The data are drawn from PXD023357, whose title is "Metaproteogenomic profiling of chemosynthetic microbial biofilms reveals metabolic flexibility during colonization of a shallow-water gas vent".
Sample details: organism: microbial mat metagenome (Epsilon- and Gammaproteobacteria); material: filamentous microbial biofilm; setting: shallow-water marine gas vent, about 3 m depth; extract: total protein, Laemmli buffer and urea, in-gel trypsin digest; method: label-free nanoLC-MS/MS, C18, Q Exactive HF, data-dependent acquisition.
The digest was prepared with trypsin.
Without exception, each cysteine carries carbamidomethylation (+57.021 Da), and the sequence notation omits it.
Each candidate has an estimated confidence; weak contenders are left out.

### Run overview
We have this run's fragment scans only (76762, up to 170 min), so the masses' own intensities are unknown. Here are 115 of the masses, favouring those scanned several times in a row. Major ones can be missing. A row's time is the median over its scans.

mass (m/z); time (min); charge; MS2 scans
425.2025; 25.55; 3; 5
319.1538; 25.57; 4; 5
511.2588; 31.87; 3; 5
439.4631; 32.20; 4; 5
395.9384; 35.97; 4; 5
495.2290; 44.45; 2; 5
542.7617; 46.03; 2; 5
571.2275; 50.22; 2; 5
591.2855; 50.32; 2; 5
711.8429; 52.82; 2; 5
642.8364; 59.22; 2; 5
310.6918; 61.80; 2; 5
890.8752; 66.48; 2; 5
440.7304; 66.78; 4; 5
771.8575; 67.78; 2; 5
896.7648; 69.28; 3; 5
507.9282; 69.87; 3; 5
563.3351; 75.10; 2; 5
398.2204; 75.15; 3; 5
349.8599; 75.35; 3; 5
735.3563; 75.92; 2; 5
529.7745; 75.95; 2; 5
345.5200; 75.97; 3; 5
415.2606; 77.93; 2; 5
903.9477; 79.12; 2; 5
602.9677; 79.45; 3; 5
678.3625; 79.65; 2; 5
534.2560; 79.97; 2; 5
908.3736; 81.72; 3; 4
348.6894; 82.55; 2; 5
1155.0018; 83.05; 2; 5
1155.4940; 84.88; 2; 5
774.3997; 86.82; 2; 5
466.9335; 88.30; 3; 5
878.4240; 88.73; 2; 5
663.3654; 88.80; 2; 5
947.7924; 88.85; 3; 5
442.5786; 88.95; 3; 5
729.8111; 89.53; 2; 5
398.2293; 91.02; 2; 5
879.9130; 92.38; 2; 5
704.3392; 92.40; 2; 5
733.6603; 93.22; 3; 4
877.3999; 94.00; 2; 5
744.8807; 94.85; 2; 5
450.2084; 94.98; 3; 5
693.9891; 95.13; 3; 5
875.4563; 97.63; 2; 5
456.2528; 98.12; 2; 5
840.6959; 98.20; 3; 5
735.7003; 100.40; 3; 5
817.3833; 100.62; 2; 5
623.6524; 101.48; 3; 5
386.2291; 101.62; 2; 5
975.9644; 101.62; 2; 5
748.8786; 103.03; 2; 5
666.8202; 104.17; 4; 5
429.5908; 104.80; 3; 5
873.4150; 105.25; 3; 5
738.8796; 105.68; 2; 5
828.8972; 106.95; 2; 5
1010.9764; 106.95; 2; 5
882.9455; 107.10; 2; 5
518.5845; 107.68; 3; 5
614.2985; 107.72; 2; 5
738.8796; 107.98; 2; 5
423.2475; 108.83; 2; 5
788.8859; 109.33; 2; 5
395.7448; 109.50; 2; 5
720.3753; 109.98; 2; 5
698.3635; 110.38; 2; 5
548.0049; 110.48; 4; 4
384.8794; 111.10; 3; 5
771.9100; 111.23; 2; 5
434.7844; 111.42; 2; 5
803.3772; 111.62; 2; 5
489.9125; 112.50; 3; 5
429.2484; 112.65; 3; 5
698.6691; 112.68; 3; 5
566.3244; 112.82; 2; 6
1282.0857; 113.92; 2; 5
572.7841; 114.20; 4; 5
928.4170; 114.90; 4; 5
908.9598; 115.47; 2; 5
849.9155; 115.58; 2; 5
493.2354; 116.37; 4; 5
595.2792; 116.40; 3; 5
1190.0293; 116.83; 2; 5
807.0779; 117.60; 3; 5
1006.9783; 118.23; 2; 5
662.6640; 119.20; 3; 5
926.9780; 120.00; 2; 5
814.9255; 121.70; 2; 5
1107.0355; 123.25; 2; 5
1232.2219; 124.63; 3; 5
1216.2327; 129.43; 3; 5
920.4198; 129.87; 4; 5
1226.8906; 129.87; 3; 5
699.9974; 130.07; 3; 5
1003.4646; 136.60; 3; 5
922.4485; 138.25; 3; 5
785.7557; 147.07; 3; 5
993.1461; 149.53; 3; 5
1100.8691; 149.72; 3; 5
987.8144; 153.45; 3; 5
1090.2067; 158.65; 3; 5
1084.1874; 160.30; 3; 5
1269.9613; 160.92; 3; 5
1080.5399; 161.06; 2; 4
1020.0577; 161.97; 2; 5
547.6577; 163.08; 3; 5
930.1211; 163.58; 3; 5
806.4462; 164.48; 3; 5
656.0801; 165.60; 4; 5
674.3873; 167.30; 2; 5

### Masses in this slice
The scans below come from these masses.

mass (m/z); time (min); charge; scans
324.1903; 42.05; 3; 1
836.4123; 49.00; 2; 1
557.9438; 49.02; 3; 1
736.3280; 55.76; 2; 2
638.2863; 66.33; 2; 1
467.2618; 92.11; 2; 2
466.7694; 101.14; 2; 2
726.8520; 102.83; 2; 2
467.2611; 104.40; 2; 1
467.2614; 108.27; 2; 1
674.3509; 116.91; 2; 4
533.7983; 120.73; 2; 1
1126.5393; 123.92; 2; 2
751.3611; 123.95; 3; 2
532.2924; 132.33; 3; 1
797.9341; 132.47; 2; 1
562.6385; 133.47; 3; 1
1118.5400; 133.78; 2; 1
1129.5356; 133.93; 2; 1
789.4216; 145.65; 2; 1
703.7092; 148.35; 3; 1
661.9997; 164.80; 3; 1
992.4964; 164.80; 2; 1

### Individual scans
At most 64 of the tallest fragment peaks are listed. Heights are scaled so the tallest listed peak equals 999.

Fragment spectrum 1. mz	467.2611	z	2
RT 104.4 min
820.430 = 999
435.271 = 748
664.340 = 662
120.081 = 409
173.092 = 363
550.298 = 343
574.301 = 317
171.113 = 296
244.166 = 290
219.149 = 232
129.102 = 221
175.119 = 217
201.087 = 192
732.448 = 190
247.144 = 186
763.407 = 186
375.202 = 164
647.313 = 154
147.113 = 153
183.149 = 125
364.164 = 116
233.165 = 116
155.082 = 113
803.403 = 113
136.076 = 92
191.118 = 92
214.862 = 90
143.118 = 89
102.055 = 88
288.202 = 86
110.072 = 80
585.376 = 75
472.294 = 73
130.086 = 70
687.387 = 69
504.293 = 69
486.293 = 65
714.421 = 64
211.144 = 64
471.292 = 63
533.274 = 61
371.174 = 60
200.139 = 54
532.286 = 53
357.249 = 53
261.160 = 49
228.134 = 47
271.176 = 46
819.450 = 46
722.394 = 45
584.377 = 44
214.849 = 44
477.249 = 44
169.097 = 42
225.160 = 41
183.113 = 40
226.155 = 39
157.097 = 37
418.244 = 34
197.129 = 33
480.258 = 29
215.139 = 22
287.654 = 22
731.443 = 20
Top hit: IGVNN[Deamidated]FIR
Probability: 99%
Peak identities:
- 175.119: y(1)
- 288.202: y(2)
- 435.271: y(3)
- 550.298: y(4)
- 664.340: y(5)
- 763.407: y(6)
- 820.430: y(7)
- 171.113: b(2)
- 271.176: y(2)-NH3
- 418.244: y(3)-NH3
- 532.286: y(4)-H2O
- 533.274: y(4)-NH3
- 647.313: y(5)-NH3
- 803.403: y(7)-NH3
- 143.118: a(2)
- 129.102: internal GV-CO
- 157.097: internal GV
- 233.165: internal FI-CO
- 261.160: internal FI
- 120.081: Imm-F

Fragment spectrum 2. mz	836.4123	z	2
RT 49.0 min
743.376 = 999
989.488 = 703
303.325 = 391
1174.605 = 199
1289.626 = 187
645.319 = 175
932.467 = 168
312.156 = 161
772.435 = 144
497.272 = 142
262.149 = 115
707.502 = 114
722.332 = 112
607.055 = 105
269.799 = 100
Top hit: GEPVDGKGPIETTESR
Probability: 90%
Peak identities:
- 262.149: y(2)
- 722.332: y(6)
- 932.467: y(8)
- 989.488: y(9)
- 1174.605: y(11)
- 1289.626: y(12)
- 645.319: y(12)²⁺
- 743.376: y(14)²⁺
- 312.156: internal PVD
- 497.272: internal PVDGK

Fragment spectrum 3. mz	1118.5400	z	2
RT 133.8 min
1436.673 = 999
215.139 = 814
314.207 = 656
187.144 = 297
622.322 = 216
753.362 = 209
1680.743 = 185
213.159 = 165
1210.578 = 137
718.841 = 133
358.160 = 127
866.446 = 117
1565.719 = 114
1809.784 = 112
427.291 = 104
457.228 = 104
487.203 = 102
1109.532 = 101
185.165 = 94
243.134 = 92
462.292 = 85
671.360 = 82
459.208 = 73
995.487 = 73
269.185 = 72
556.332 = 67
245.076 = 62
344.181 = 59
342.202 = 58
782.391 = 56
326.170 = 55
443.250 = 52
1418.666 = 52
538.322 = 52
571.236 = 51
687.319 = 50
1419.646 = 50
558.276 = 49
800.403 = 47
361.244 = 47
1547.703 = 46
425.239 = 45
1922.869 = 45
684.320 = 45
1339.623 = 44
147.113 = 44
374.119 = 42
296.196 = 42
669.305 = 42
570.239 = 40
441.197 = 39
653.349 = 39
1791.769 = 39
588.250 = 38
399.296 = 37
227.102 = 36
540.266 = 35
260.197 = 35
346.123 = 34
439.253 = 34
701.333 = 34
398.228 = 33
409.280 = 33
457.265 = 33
Top hit: TLVLEDEPETNELMCTTLK
Probability: 99%
Peak identities:
- 147.113: y(1)
- 260.197: y(2)
- 361.244: y(3)
- 462.292: y(4)
- 622.322: y(5)
- 753.362: y(6)
- 866.446: y(7)
- 995.487: y(8)
- 1109.532: y(9)
- 1210.578: y(10)
- 1339.623: y(11)
- 1436.673: y(12)
- 718.841: y(12)²⁺
- 1565.719: y(13)
- 1680.743: y(14)
- 1809.784: y(15)
- 1922.869: y(16)
- 215.139: b(2)
- 314.207: b(3)
- 427.291: b(4)
- 556.332: b(5)
- 671.360: b(6)
- 800.403: b(7)
- 1418.666: y(12)-H2O
- 1419.646: y(12)-NH3
- 1547.703: y(13)-H2O
- 1791.769: y(15)-H2O
- 296.196: b(3)-H2O
- 409.280: b(4)-H2O
- 538.322: b(5)-H2O
- 653.349: b(6)-H2O
- 782.391: b(7)-H2O
- 187.144: a(2)
- 399.296: a(4)
- 185.165: internal LV-CO
- 213.159: internal LV
- 227.102: internal EP
- 243.134: internal LE
- 245.076: internal ED
- 342.202: internal VLE
- 358.160: internal LED
- 374.119: internal EDE
- 457.228: internal VLED
- 487.203: internal LEDE
- 571.236: internal PETNE
- 684.320: internal PETNEL

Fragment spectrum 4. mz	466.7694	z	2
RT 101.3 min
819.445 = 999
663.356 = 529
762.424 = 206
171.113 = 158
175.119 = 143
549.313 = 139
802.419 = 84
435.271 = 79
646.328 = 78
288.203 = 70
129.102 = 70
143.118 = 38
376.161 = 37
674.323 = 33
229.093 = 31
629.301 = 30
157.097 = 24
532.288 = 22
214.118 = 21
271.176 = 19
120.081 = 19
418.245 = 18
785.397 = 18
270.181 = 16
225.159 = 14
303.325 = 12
Against scan 1, the neutral mass is about 0.98 Da lighter. Shared peaks include scan 1's b(2), y(1), y(2) and y(3). Moved by the same mass: scan 1's y(4) to 549.313, y(5) to 663.356, y(6) to 762.424, y(7) to 819.445.
Top hit: IGVNNFIR
Probability: 99%
Peak identities:
- 175.119: y(1)
- 288.203: y(2)
- 435.271: y(3)
- 549.313: y(4)
- 663.356: y(5)
- 762.424: y(6)
- 819.445: y(7)
- 171.113: b(2)
- 270.181: b(3)
- 271.176: y(2)-NH3
- 418.245: y(3)-NH3
- 532.288: y(4)-NH3
- 646.328: y(5)-NH3
- 802.419: y(7)-NH3
- 143.118: a(2)
- 129.102: internal GV-CO
- 157.097: internal GV
- 214.118: internal VN
- 229.093: internal NN
- 376.161: internal NNF
- 120.081: Imm-F

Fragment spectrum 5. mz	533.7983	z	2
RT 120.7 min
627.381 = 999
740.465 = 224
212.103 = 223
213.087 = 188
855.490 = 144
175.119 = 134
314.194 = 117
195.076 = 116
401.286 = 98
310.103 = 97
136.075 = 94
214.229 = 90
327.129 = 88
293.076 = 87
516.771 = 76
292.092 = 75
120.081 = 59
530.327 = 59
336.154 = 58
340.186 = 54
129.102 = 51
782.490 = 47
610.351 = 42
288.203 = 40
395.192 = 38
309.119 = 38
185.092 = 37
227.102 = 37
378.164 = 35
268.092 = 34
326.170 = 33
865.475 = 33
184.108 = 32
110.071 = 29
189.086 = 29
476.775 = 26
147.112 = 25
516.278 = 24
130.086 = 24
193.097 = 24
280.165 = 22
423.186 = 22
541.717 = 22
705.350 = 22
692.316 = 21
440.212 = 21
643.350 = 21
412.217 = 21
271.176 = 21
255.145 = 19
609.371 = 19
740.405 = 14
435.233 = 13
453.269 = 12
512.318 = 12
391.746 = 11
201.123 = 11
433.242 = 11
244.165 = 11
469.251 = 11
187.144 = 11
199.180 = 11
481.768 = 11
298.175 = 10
Top hit: NPDIPELLR
Probability: 99%
Peak identities:
- 175.119: y(1)
- 288.203: y(2)
- 401.286: y(3)
- 530.327: y(4)
- 627.381: y(5)
- 314.194: y(5)²⁺
- 740.465: y(6)
- 855.490: y(7)
- 476.775: y(8)²⁺
- 212.103: b(2)
- 327.129: b(3)
- 440.212: b(4)
- 271.176: y(2)-NH3
- 512.318: y(4)-H2O
- 609.371: y(5)-H2O
- 610.351: y(5)-NH3
- 195.076: b(2)-NH3
- 309.119: b(3)-H2O
- 310.103: b(3)-NH3
- 423.186: b(4)-NH3
- 184.108: a(2)
- 412.217: a(4)
- 185.092: internal PD-CO
- 213.087: internal PD
- 227.102: internal PE
- 326.170: internal PDI
- 340.186: internal IPE
- 453.269: internal IPEL

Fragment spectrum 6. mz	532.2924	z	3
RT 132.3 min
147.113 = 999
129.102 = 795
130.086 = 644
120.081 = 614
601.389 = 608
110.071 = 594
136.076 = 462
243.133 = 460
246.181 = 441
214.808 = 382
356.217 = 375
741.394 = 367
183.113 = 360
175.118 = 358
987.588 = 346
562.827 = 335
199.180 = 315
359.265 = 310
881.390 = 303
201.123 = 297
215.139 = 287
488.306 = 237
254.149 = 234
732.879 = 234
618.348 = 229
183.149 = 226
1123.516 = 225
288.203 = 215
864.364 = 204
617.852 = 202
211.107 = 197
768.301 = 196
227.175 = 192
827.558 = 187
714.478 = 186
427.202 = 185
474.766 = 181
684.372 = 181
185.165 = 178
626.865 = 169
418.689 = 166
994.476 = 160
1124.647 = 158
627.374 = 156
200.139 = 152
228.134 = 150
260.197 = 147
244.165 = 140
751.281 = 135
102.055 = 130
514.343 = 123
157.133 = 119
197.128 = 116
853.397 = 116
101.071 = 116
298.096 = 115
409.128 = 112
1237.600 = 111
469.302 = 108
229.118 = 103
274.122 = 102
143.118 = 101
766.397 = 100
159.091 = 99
Top hit: LNDQHCLILELVK
Probability: 99%
Peak identities:
- 147.113: y(1)
- 246.181: y(2)
- 359.265: y(3)
- 488.306: y(4)
- 601.389: y(5)
- 714.478: y(6)
- 827.558: y(7)
- 987.588: y(8)
- 1124.647: y(9)
- 562.827: y(9)²⁺
- 684.372: y(11)²⁺
- 741.394: y(12)²⁺
- 228.134: b(2)
- 768.301: b(6)
- 881.390: b(7)
- 994.476: b(8)
- 129.102: y(1)-H2O
- 130.086: y(1)-NH3
- 617.852: y(10)-H2O²⁺
- 618.348: y(10)-NH3²⁺
- 732.879: y(12)-NH3²⁺
- 211.107: b(2)-NH3
- 751.281: b(6)-NH3
- 864.364: b(7)-NH3
- 200.139: a(2)
- 853.397: a(7)
- 199.180: internal LI-CO
- 215.139: internal LE-CO
- 227.175: internal LI
- 243.133: internal LE
- 274.122: internal CL
- 298.096: internal HC
- 356.217: internal ILE
- 469.302: internal LILE
- 101.071: Imm-Q
- 102.055: Imm-E
- 110.071: Imm-H

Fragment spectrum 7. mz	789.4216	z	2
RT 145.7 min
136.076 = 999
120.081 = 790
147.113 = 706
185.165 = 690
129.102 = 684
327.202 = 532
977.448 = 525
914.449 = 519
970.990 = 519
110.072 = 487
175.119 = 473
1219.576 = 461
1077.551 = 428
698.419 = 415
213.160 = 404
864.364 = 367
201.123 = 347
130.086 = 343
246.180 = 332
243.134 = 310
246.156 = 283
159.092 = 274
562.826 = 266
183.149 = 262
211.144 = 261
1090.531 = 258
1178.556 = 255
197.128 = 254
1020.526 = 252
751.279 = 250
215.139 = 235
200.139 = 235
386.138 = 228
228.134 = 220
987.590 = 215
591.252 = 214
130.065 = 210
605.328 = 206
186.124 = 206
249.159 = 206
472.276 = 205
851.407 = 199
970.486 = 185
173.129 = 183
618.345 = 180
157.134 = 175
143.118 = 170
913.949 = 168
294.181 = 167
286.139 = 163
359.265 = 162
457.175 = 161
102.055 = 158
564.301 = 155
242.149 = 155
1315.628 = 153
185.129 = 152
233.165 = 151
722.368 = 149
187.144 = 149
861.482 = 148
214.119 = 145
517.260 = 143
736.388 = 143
Compared with scan 6, this peptide measures about 17.03 Da lighter. The peaks in common include scan 6's b(2), y(1), y(2), y(3), y(8) and y(9)²⁺. Shifted by that mass: scan 6's b(6) to 751.279, b(7) to 864.364, b(8) to 977.448.
Top hit: LNDQ[Ammonia-loss]HCLILELVK
Probability: 75%
Peak identities:
- 147.113: y(1)
- 246.180: y(2)
- 359.265: y(3)
- 987.590: y(8)
- 562.826: y(9)²⁺
- 618.345: y(10)²⁺
- 228.134: b(2)
- 591.252: b(5)
- 751.279: b(6)
- 864.364: b(7)
- 977.448: b(8)
- 1090.531: b(9)
- 1219.576: b(10)
- 129.102: y(1)-H2O
- 130.086: y(1)-NH3
- 1315.628: b(11)-NH3
- 200.139: a(2)
- 102.055: Imm-E
- 110.072: Imm-H

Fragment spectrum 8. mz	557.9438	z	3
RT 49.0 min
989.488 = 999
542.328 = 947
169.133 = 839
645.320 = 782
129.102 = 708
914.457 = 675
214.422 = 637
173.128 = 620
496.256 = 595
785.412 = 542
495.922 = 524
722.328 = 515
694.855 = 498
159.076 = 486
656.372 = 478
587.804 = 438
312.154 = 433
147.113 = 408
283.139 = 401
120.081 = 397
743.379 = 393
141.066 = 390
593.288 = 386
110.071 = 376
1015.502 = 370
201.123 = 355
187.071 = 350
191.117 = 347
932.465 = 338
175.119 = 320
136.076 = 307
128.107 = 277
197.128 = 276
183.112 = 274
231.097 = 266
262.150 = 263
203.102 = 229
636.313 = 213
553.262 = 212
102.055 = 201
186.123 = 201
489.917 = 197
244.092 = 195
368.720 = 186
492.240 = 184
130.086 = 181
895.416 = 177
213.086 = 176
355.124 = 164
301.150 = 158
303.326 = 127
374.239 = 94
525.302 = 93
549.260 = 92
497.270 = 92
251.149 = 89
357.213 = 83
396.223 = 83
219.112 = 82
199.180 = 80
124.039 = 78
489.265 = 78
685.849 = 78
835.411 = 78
Same neutral mass as scan 2, in a different charge state and at about the same time. Recurring here: that scan's y(2), y(6), y(8), y(9), y(12)²⁺ and y(14)²⁺.
Top hit: GEPVDGKGPIETTESR
Probability: 99%
Peak identities:
- 175.119: y(1)
- 262.150: y(2)
- 492.240: y(4)
- 593.288: y(5)
- 722.328: y(6)
- 835.411: y(7)
- 932.465: y(8)
- 989.488: y(9)
- 587.804: y(11)²⁺
- 645.320: y(12)²⁺
- 694.855: y(13)²⁺
- 743.379: y(14)²⁺
- 495.922: y(14)³⁺
- 187.071: b(2)
- 914.457: y(8)-H2O
- 636.313: y(12)-H2O²⁺
- 685.849: y(13)-H2O²⁺
- 159.076: a(2)
- 301.150: internal DGK
- 312.154: internal PVD
- 497.270: internal PVDGK
- 102.055: Imm-E
- 496.256: y(14)³⁺ iso1

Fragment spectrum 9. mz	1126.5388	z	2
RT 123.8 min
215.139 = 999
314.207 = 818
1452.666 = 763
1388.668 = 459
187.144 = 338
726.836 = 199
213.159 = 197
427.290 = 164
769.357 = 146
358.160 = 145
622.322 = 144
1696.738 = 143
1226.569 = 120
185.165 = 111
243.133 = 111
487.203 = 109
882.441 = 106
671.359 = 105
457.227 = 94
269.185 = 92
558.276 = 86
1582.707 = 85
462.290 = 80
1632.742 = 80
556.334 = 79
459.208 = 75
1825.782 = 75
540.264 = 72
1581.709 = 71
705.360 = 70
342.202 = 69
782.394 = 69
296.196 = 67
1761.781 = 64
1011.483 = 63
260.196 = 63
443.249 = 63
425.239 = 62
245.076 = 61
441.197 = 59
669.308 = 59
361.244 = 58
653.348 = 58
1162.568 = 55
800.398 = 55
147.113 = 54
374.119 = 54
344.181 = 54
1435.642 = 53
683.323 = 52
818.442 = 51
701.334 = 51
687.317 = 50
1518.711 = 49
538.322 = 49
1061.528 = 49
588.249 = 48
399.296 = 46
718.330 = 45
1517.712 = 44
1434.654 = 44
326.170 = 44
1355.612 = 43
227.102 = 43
Compared with scan 3, this peptide measures about 16.00 Da heavier. Recurring here: that scan's b(5), b(6), b(7), y(1), y(2), y(3), y(4) and y(5). Shifted by that mass: that scan's y(6) to 769.357, y(7) to 882.441, y(8) to 1011.483, y(10) to 1226.569, y(11) to 1355.612.
Top hit: TLVLEDEPETNELM[Oxidation]CTTLK
Probability: 99%
Peak identities:
- 147.113: y(1)
- 260.196: y(2)
- 361.244: y(3)
- 462.290: y(4)
- 622.322: y(5)
- 769.357: y(6)
- 882.441: y(7)
- 1011.483: y(8)
- 1226.569: y(10)
- 1355.612: y(11)
- 1452.666: y(12)
- 726.836: y(12)²⁺
- 1581.709: y(13)
- 1696.738: y(14)
- 1825.782: y(15)
- 215.139: b(2)
- 314.207: b(3)
- 427.290: b(4)
- 556.334: b(5)
- 671.359: b(6)
- 800.398: b(7)
- 705.360: y(6)-CH4SO
- 818.442: y(7)-CH4SO
- 1061.528: y(9)-CH4SO
- 1162.568: y(10)-CH4SO
- 669.308: y(11)-H2O²⁺
- 1388.668: y(12)-CH4SO
- 1434.654: y(12)-H2O
- 1435.642: y(12)-NH3
- 718.330: y(12)-NH3²⁺
- 1517.712: y(13)-CH4SO
- 1632.742: y(14)-CH4SO
- 1761.781: y(15)-CH4SO
- 296.196: b(3)-H2O
- 538.322: b(5)-H2O
- 653.348: b(6)-H2O
- 782.394: b(7)-H2O
- 187.144: a(2)
- 399.296: a(4)
- 185.165: internal LV-CO
- 213.159: internal LV
- 227.102: internal EP
- 243.133: internal LE
- 245.076: internal ED
- 342.202: internal VLE
- 358.160: internal LED
- 374.119: internal EDE
- 457.227: internal VLED
- 487.203: internal LEDE
- 1518.711: y(13)-CH4SO iso1
- 1582.707: y(13) iso1

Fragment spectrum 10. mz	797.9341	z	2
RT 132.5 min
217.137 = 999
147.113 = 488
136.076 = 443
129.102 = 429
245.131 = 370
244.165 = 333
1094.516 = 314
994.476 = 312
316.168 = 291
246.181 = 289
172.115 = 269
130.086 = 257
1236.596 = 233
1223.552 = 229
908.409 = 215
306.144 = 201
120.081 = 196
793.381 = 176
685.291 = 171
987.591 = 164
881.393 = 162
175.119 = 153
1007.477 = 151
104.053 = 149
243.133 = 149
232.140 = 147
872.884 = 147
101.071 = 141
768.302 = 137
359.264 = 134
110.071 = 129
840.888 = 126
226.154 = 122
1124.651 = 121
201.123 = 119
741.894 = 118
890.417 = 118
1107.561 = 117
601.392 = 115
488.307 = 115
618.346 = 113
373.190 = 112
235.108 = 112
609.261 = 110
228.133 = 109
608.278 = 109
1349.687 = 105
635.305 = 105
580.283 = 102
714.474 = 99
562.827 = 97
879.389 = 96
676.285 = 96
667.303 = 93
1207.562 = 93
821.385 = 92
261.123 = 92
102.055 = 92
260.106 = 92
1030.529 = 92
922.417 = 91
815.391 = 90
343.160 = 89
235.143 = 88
The same neutral mass as scan 6, at another charge and at about the same time. Recurring here: scan 6's y(2), y(3), y(4), y(5), y(6), y(8), y(9) and y(9)²⁺.
Top hit: LNDQHCLILELVK
Probability: 99%
Peak identities:
- 147.113: y(1)
- 246.181: y(2)
- 359.264: y(3)
- 488.307: y(4)
- 601.392: y(5)
- 714.474: y(6)
- 987.591: y(8)
- 1124.651: y(9)
- 562.827: y(9)²⁺
- 228.133: b(2)
- 343.160: b(3)
- 608.278: b(5)
- 768.302: b(6)
- 881.393: b(7)
- 994.476: b(8)
- 1107.561: b(9)
- 1236.596: b(10)
- 1349.687: b(11)
- 129.102: y(1)-H2O
- 130.086: y(1)-NH3
- 618.346: y(10)-NH3²⁺
- 580.283: a(5)
- 101.071: Imm-Q
- 102.055: Imm-E
- 110.071: Imm-H

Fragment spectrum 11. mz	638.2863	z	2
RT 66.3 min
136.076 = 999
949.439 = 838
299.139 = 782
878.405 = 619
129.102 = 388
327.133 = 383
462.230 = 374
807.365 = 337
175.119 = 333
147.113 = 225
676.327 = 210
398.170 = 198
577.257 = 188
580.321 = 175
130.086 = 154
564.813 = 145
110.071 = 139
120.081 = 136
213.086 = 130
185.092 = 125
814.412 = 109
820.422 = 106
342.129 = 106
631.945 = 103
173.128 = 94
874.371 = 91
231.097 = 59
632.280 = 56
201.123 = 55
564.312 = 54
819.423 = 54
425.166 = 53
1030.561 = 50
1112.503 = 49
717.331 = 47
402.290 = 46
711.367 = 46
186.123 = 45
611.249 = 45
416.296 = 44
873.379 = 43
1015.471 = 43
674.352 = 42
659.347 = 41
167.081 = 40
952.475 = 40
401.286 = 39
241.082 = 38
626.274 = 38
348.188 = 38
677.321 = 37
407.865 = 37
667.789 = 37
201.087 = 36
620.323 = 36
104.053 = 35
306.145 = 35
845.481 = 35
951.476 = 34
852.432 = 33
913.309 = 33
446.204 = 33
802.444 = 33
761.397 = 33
Top hit: YYAAMVDGTER
Probability: 99%
Peak identities:
- 175.119: y(1)
- 462.230: y(4)
- 577.257: y(5)
- 676.327: y(6)
- 807.365: y(7)
- 878.405: y(8)
- 949.439: y(9)
- 1112.503: y(10)
- 327.133: b(2)
- 398.170: b(3)
- 299.139: a(2)
- 213.086: internal TE-H2O
- 231.097: internal TE
- 306.145: internal YAA
- 104.053: Imm-M
- 136.076: Imm-Y

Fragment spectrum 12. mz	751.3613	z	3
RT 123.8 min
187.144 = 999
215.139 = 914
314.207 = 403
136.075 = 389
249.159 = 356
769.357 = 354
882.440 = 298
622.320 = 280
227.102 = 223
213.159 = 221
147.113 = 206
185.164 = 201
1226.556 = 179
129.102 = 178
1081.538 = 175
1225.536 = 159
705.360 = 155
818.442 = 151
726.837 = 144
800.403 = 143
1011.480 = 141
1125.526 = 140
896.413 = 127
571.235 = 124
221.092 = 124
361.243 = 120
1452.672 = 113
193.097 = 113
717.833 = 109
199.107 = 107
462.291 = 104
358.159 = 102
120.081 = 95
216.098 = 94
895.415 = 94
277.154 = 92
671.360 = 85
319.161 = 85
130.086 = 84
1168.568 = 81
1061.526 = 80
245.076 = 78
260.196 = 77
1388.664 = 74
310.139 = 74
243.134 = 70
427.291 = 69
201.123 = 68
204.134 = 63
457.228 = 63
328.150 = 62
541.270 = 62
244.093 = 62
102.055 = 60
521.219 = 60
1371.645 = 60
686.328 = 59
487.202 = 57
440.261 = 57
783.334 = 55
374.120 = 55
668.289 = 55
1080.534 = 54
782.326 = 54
Same neutral mass as scan 9, at another charge and at about the same time. Shared peaks include that scan's y(3), y(4), y(5), y(6), y(7), y(8), y(12) and y(12)²⁺.
Top hit: TLVLEDEPETNELM[Oxidation]CTTLK
Probability: 99%
Peak identities:
- 147.113: y(1)
- 260.196: y(2)
- 361.243: y(3)
- 462.291: y(4)
- 622.320: y(5)
- 769.357: y(6)
- 882.440: y(7)
- 1011.480: y(8)
- 1125.526: y(9)
- 1452.672: y(12)
- 726.837: y(12)²⁺
- 215.139: b(2)
- 314.207: b(3)
- 427.291: b(4)
- 671.360: b(6)
- 800.403: b(7)
- 129.102: y(1)-H2O
- 130.086: y(1)-NH3
- 705.360: y(6)-CH4SO
- 818.442: y(7)-CH4SO
- 1061.526: y(9)-CH4SO
- 1388.664: y(12)-CH4SO
- 717.833: y(12)-H2O²⁺
- 187.144: a(2)
- 185.164: internal LV-CO
- 199.107: internal EP-CO
- 213.159: internal LV
- 216.098: internal TN
- 227.102: internal EP
- 243.134: internal LE
- 244.093: internal NE
- 245.076: internal ED
- 310.139: internal PET-H2O
- 328.150: internal PET
- 358.159: internal LED
- 374.120: internal EDE
- 457.228: internal VLED
- 487.202: internal LEDE
- 571.235: internal PETNE
- 102.055: Imm-E

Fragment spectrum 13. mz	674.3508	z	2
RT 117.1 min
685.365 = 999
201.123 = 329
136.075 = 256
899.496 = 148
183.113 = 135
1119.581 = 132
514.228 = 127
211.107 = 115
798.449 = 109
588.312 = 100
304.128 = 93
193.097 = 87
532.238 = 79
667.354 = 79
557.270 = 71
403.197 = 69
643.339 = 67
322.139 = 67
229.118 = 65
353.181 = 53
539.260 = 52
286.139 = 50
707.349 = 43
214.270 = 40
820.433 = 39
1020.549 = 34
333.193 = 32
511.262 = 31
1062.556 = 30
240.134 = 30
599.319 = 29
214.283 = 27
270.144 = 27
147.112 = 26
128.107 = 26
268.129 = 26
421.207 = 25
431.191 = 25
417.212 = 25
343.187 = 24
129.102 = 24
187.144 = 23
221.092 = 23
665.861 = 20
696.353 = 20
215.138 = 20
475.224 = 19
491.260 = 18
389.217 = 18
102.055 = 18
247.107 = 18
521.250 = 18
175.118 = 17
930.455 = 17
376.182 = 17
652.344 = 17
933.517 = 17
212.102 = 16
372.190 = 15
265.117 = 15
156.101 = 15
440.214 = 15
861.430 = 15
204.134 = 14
Top hit: EVGYTLPPSAWK
Probability: 99%
Peak identities:
- 147.112: y(1)
- 333.193: y(2)
- 491.260: y(4)
- 588.312: y(5)
- 685.365: y(6)
- 343.187: y(6)²⁺
- 798.449: y(7)
- 899.496: y(8)
- 1062.556: y(9)
- 1119.581: y(10)
- 229.118: b(2)
- 286.139: b(3)
- 129.102: y(1)-H2O
- 667.354: y(6)-H2O
- 211.107: b(2)-H2O
- 268.129: b(3)-H2O
- 431.191: b(4)-H2O
- 532.238: b(5)-H2O
- 102.055: a(1)
- 201.123: a(2)
- 187.144: internal TL-CO
- 193.097: internal GY-CO
- 215.138: internal TL
- 221.092: internal GY
- 247.107: internal YT-H2O
- 265.117: internal YT
- 304.128: internal GYT-H2O
- 322.139: internal GYT
- 353.181: internal PPSA
- 421.207: internal VGYT
- 539.260: internal PPSAW
- 136.075: Imm-Y

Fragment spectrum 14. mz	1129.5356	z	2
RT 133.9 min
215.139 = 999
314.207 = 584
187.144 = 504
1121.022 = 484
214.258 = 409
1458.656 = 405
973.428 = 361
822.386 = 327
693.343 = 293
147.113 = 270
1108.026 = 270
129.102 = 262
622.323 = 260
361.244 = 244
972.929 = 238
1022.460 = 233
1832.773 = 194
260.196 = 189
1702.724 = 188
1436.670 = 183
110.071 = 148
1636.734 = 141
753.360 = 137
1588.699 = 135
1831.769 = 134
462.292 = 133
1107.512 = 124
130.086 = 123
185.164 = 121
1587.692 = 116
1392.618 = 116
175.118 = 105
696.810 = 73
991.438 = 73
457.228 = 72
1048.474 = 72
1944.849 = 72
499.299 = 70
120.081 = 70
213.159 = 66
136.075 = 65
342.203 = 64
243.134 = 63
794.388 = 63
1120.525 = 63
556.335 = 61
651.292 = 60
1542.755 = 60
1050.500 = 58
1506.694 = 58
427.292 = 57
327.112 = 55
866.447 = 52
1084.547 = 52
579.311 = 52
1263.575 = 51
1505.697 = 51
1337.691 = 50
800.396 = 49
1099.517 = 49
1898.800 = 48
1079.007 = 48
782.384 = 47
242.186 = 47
Relative to scan 3, the neutral mass is about 21.99 Da heavier. Recurring here: that scan's y(1), y(2), y(3), y(4), y(5), y(6), y(7) and y(12). Shifted by that mass: that scan's b(7) to 822.386, y(13) to 1587.692, y(14) to 1702.724, y(15) to 1831.769, y(16) to 1944.849.
Top hit: TLVLEDEPETNELMCTTLK plus a sodium ion in place of a proton (+21.982 Da), site not determined
Probability: 90%
Peak identities:
- 147.113: y(1)
- 260.196: y(2)
- 361.244: y(3)
- 462.292: y(4)
- 622.323: y(5)
- 753.360: y(6)
- 866.447: y(7)
- 1436.670: y(12)
- 1587.692: y(13)
- 1702.724: y(14)
- 1831.769: y(15)
- 1944.849: y(16)
- 972.929: y(16)²⁺
- 1022.460: y(17)²⁺
- 1079.007: y(18)²⁺
- 215.139: b(2)
- 314.207: b(3)
- 427.292: b(4)
- 556.335: b(5)
- 822.386: b(7)
- 1048.474: b(9)
- 1263.575: b(11)
- 1392.618: b(12)
- 1505.697: b(13)
- 1636.734: b(14)
- 129.102: y(1)-H2O
- 130.086: y(1)-NH3
- 242.186: y(2)-H2O
- 187.144: a(2)
- 794.388: a(7)
- 1120.525: parent-H2O²⁺
- 1121.022: parent-NH3²⁺
- 185.164: internal LV-CO
- 213.159: internal LV
- 243.134: internal LE
- 342.203: internal VLE
- 457.228: internal VLED
- 973.428: y(16)²⁺ iso1
- 1506.694: b(13) iso1
- 1588.699: y(13) iso1
- 1832.773: y(15) iso1

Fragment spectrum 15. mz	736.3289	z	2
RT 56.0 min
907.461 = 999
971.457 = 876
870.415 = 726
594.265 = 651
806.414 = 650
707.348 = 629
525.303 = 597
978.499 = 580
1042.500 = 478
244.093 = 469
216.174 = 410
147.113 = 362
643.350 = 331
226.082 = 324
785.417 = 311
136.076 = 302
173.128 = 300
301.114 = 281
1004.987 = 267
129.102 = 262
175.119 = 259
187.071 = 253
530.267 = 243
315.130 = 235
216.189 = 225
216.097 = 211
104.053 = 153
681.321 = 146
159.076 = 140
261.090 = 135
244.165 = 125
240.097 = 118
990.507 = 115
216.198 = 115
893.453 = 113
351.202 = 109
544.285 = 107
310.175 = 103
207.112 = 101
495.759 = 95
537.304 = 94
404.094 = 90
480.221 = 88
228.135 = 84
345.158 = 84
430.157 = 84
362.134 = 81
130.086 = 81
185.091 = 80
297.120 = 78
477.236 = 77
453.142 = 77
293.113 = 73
Top hit: none found

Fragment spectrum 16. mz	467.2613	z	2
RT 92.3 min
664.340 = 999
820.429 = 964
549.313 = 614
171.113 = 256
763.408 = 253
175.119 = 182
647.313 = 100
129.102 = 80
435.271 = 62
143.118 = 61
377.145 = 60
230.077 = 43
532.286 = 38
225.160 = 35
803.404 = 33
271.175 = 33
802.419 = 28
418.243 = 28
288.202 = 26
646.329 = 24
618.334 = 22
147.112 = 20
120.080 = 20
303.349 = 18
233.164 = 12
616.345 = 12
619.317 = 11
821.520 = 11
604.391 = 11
The same precursor as scan 1, but 12 min earlier. A modification may sit on another residue here, which would move the fragments between the two sites. Shared peaks include scan 1's b(2), y(1), y(2), y(3), y(5), y(6) and y(7).
Top hit: IGVN[Deamidated]NFIR
Probability: 98%
Peak identities:
- 175.119: y(1)
- 288.202: y(2)
- 435.271: y(3)
- 549.313: y(4)
- 664.340: y(5)
- 763.408: y(6)
- 820.429: y(7)
- 171.113: b(2)
- 271.175: y(2)-NH3
- 418.243: y(3)-NH3
- 532.286: y(4)-NH3
- 647.313: y(5)-NH3
- 803.404: y(7)-NH3
- 143.118: a(2)
- 230.077: internal N[Deamidated]N
- 377.145: internal N[Deamidated]NF
- 120.080: Imm-F

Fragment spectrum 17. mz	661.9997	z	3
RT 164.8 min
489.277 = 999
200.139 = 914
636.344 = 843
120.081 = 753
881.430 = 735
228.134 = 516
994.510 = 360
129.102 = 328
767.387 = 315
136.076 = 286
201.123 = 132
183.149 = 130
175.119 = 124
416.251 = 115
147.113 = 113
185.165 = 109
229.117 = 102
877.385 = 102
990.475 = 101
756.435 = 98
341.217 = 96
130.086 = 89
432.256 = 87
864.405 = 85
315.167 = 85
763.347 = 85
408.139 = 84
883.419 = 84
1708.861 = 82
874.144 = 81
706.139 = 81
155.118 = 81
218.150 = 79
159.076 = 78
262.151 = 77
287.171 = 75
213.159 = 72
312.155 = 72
Top hit: NIIDYEEILNMFGGISR
Probability: 99%
Peak identities:
- 175.119: y(1)
- 262.151: y(2)
- 432.256: y(4)
- 489.277: y(5)
- 636.344: y(6)
- 767.387: y(7)
- 881.430: y(8)
- 994.510: y(9)
- 228.134: b(2)
- 341.217: b(3)
- 877.385: b(7)
- 990.475: b(8)
- 864.405: y(8)-NH3
- 200.139: a(2)
- 201.123: internal IS
- 229.117: internal ID
- 315.167: internal GGIS
- 408.139: internal DYE
- 120.081: Imm-F
- 136.076: Imm-Y

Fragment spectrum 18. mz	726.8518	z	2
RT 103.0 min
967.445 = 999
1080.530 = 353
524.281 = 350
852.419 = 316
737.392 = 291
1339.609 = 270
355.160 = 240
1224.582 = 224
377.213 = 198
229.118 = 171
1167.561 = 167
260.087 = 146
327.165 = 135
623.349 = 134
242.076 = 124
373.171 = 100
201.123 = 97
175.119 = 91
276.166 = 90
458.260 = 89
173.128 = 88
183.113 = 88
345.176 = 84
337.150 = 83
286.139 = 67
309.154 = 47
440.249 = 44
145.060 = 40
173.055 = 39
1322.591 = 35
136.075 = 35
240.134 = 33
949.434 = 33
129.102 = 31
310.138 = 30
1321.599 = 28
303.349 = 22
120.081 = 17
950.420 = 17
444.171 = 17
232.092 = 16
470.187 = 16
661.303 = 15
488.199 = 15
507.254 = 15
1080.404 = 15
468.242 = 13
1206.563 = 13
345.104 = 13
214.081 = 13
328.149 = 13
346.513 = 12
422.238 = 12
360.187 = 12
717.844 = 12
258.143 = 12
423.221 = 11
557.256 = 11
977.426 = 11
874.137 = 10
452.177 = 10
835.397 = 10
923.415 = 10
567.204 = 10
Top hit: LN[Deamidated]GSIDDNVFTTR
Probability: 99%
Peak identities:
- 175.119: y(1)
- 276.166: y(2)
- 377.213: y(3)
- 524.281: y(4)
- 623.349: y(5)
- 737.392: y(6)
- 852.419: y(7)
- 967.445: y(8)
- 1080.530: y(9)
- 1167.561: y(10)
- 1224.582: y(11)
- 1339.609: y(12)
- 229.118: b(2)
- 286.139: b(3)
- 373.171: b(4)
- 360.187: y(3)-NH3
- 507.254: y(4)-NH3
- 835.397: y(7)-NH3
- 949.434: y(8)-H2O
- 950.420: y(8)-NH3
- 1206.563: y(11)-H2O
- 1321.599: y(12)-H2O
- 1322.591: y(12)-NH3
- 661.303: y(12)-H2O²⁺
- 355.160: b(4)-H2O
- 468.242: b(5)-H2O
- 201.123: a(2)
- 258.143: a(3)
- 345.176: a(4)
- 717.844: parent-H2O²⁺
- 145.060: internal GS
- 173.055: internal N[Deamidated]G
- 242.076: internal N[Deamidated]GS-H2O
- 260.087: internal N[Deamidated]GS
- 345.104: internal DDN
- 444.171: internal DDNV
- 120.081: Imm-F

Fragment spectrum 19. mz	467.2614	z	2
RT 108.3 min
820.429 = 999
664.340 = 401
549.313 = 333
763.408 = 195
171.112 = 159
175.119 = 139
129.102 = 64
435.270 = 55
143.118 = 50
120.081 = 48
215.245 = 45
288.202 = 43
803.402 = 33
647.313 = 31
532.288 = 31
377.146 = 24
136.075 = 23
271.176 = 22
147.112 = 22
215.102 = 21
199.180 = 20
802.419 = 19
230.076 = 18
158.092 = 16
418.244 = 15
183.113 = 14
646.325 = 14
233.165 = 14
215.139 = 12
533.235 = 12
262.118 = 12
The same precursor as scan 16, but 16 min later. Recurring here: that scan's b(2), y(1), y(2), y(3), y(4), y(5), y(6) and y(7).
Top hit: IGVN[Deamidated]NFIR
Probability: 99%
Peak identities:
- 175.119: y(1)
- 288.202: y(2)
- 435.270: y(3)
- 549.313: y(4)
- 664.340: y(5)
- 763.408: y(6)
- 820.429: y(7)
- 171.112: b(2)
- 158.092: y(1)-NH3
- 271.176: y(2)-NH3
- 418.244: y(3)-NH3
- 532.288: y(4)-NH3
- 647.313: y(5)-NH3
- 803.402: y(7)-NH3
- 143.118: a(2)
- 215.102: internal VN[Deamidated]
- 230.076: internal N[Deamidated]N
- 262.118: internal NF
- 377.146: internal N[Deamidated]NF
- 120.081: Imm-F

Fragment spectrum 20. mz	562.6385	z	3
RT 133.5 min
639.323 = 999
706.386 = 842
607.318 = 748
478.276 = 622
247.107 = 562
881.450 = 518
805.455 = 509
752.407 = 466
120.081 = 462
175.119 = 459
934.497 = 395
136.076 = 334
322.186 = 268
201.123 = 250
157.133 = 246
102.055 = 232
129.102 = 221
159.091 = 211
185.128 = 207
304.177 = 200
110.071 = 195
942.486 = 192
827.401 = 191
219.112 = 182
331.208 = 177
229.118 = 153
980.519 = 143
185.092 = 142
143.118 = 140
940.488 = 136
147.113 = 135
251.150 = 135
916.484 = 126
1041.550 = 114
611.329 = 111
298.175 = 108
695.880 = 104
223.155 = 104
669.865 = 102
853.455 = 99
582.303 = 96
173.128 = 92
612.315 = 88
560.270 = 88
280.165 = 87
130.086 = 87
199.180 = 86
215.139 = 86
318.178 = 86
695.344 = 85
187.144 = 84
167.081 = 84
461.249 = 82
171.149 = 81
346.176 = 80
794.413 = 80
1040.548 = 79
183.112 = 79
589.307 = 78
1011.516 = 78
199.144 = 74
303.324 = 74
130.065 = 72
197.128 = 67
Top hit: HIAPYGIEVVEFGVR
Probability: 99%
Peak identities:
- 175.119: y(1)
- 331.208: y(3)
- 478.276: y(4)
- 607.318: y(5)
- 706.386: y(6)
- 805.455: y(7)
- 934.497: y(8)
- 251.150: b(2)
- 322.186: b(3)
- 582.303: b(5)
- 639.323: b(6)
- 752.407: b(7)
- 881.450: b(8)
- 980.519: b(9)
- 461.249: y(4)-NH3
- 589.307: y(5)-H2O
- 916.484: y(8)-H2O
- 304.177: b(3)-H2O
- 223.155: a(2)
- 611.329: a(6)
- 853.455: a(8)
- 157.133: internal IA-CO
- 171.149: internal VV-CO
- 185.128: internal IA
- 199.144: internal VV
- 201.123: internal EV-CO
- 229.118: internal EV
- 560.270: internal PYGIE
- 102.055: Imm-E
- 110.071: Imm-H
- 120.081: Imm-F
- 136.076: Imm-Y

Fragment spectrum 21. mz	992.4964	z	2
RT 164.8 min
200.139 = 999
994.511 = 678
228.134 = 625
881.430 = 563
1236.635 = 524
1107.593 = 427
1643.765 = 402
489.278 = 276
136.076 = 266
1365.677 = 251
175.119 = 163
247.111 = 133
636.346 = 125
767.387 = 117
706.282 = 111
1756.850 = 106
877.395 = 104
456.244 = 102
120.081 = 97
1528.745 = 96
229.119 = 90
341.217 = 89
The same neutral mass as scan 17, at another charge and at about the same time. The peaks in common include that scan's b(3), b(7), y(1), y(5), y(6), y(7), y(8) and y(9).
Top hit: NIIDYEEILNMFGGISR
Probability: 99%
Peak identities:
- 175.119: y(1)
- 489.278: y(5)
- 636.346: y(6)
- 767.387: y(7)
- 881.430: y(8)
- 994.511: y(9)
- 1107.593: y(10)
- 1236.635: y(11)
- 1365.677: y(12)
- 1528.745: y(13)
- 1643.765: y(14)
- 1756.850: y(15)
- 228.134: b(2)
- 341.217: b(3)
- 456.244: b(4)
- 877.395: b(7)
- 200.139: a(2)
- 229.119: internal ID
- 120.081: Imm-F
- 136.076: Imm-Y

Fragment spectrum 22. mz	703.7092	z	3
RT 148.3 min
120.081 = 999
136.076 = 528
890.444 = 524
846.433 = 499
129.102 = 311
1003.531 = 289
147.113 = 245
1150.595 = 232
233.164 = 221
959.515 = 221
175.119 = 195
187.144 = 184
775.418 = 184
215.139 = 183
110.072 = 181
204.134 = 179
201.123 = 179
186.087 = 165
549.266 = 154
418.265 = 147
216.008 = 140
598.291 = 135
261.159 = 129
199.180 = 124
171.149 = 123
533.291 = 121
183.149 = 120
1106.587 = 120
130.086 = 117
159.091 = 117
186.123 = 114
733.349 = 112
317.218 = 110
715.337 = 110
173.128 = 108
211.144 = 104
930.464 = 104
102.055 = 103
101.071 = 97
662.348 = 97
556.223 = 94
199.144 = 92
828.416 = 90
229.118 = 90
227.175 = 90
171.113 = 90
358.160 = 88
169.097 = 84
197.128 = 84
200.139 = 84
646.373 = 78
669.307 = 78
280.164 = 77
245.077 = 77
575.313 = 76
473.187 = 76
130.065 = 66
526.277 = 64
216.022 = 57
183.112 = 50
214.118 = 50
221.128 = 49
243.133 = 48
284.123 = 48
Top hit: AKDYAPSIIFIDEIDTIGK
Probability: 99%
Peak identities:
- 147.113: y(1)
- 204.134: y(2)
- 317.218: y(3)
- 418.265: y(4)
- 533.291: y(5)
- 646.373: y(6)
- 775.418: y(7)
- 890.444: y(8)
- 1003.531: y(9)
- 1150.595: y(10)
- 200.139: b(2)
- 549.266: b(5)
- 733.349: b(7)
- 846.433: b(8)
- 959.515: b(9)
- 1106.587: b(10)
- 129.102: y(1)-H2O
- 130.086: y(1)-NH3
- 186.123: y(2)-H2O
- 201.123: y(4)-NH3²⁺
- 183.112: b(2)-NH3
- 715.337: b(7)-H2O
- 828.416: b(8)-H2O
- 169.097: internal AP
- 171.113: internal IG
- 187.144: internal TI-CO
- 197.128: internal TI-H2O
- 199.180: internal II-CO
- 215.139: internal TI
- 227.175: internal II
- 229.118: internal ID
- 233.164: internal IF-CO
- 243.133: internal EI
- 245.077: internal DE
- 261.159: internal IF
- 358.160: internal IDE
- 473.187: internal DEID
- 102.055: Imm-E
- 120.081: Imm-F
- 136.076: Imm-Y

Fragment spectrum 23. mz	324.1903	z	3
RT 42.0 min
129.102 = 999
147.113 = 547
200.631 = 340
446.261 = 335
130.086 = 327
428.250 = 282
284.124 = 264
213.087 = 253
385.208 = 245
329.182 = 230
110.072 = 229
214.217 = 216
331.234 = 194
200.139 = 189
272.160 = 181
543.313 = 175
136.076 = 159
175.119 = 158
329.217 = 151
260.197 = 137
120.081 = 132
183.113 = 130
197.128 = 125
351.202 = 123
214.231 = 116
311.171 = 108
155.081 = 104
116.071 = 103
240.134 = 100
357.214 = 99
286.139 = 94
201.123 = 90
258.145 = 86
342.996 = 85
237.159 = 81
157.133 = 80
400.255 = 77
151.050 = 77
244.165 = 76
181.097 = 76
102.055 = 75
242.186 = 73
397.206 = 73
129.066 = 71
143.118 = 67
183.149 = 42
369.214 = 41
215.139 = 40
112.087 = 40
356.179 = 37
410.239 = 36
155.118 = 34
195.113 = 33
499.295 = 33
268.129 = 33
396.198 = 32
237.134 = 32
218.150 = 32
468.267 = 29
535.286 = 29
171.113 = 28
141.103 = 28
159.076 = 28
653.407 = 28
Top hit: AKEVPDAIK
Probability: 99%
Peak identities:
- 147.113: y(1)
- 260.197: y(2)
- 331.234: y(3)
- 446.261: y(4)
- 543.313: y(5)
- 272.160: y(5)²⁺
- 200.139: b(2)
- 329.182: b(3)
- 428.250: b(4)
- 129.102: y(1)-H2O
- 130.086: y(1)-NH3
- 242.186: y(2)-H2O
- 183.113: b(2)-NH3
- 311.171: b(3)-H2O
- 410.239: b(4)-H2O
- 400.255: a(4)
- 284.124: internal PDA
- 357.214: internal KEV
- 397.206: internal PDAI
- 102.055: Imm-E

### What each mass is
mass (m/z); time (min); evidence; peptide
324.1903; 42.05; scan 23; AKEVPDAIK
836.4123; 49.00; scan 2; GEPVDGKGPIETTESR
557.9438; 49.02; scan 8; GEPVDGKGPIETTESR
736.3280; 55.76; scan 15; unlabelled
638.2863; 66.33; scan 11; YYAAMVDGTER
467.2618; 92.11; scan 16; IGVN[Deamidated]NFIR
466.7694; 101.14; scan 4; IGVNNFIR
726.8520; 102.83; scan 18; LN[Deamidated]GSIDDNVFTTR
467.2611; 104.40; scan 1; IGVNN[Deamidated]FIR
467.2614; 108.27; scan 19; IGVN[Deamidated]NFIR
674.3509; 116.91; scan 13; EVGYTLPPSAWK
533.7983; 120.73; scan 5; NPDIPELLR
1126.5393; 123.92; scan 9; TLVLEDEPETNELM[Oxidation]CTTLK
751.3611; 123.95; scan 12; TLVLEDEPETNELM[Oxidation]CTTLK
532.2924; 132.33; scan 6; LNDQHCLILELVK
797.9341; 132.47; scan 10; LNDQHCLILELVK
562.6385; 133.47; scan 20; HIAPYGIEVVEFGVR
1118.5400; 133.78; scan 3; TLVLEDEPETNELMCTTLK
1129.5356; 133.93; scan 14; TLVLEDEPETNELMCTTLK with a sodium ion in place of a proton (+21.982 Da) (unlocalised)
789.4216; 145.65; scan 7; LNDQ[Ammonia-loss]HCLILELVK (uncertain)
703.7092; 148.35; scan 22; AKDYAPSIIFIDEIDTIGK
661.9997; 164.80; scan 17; NIIDYEEILNMFGGISR
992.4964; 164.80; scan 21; NIIDYEEILNMFGGISR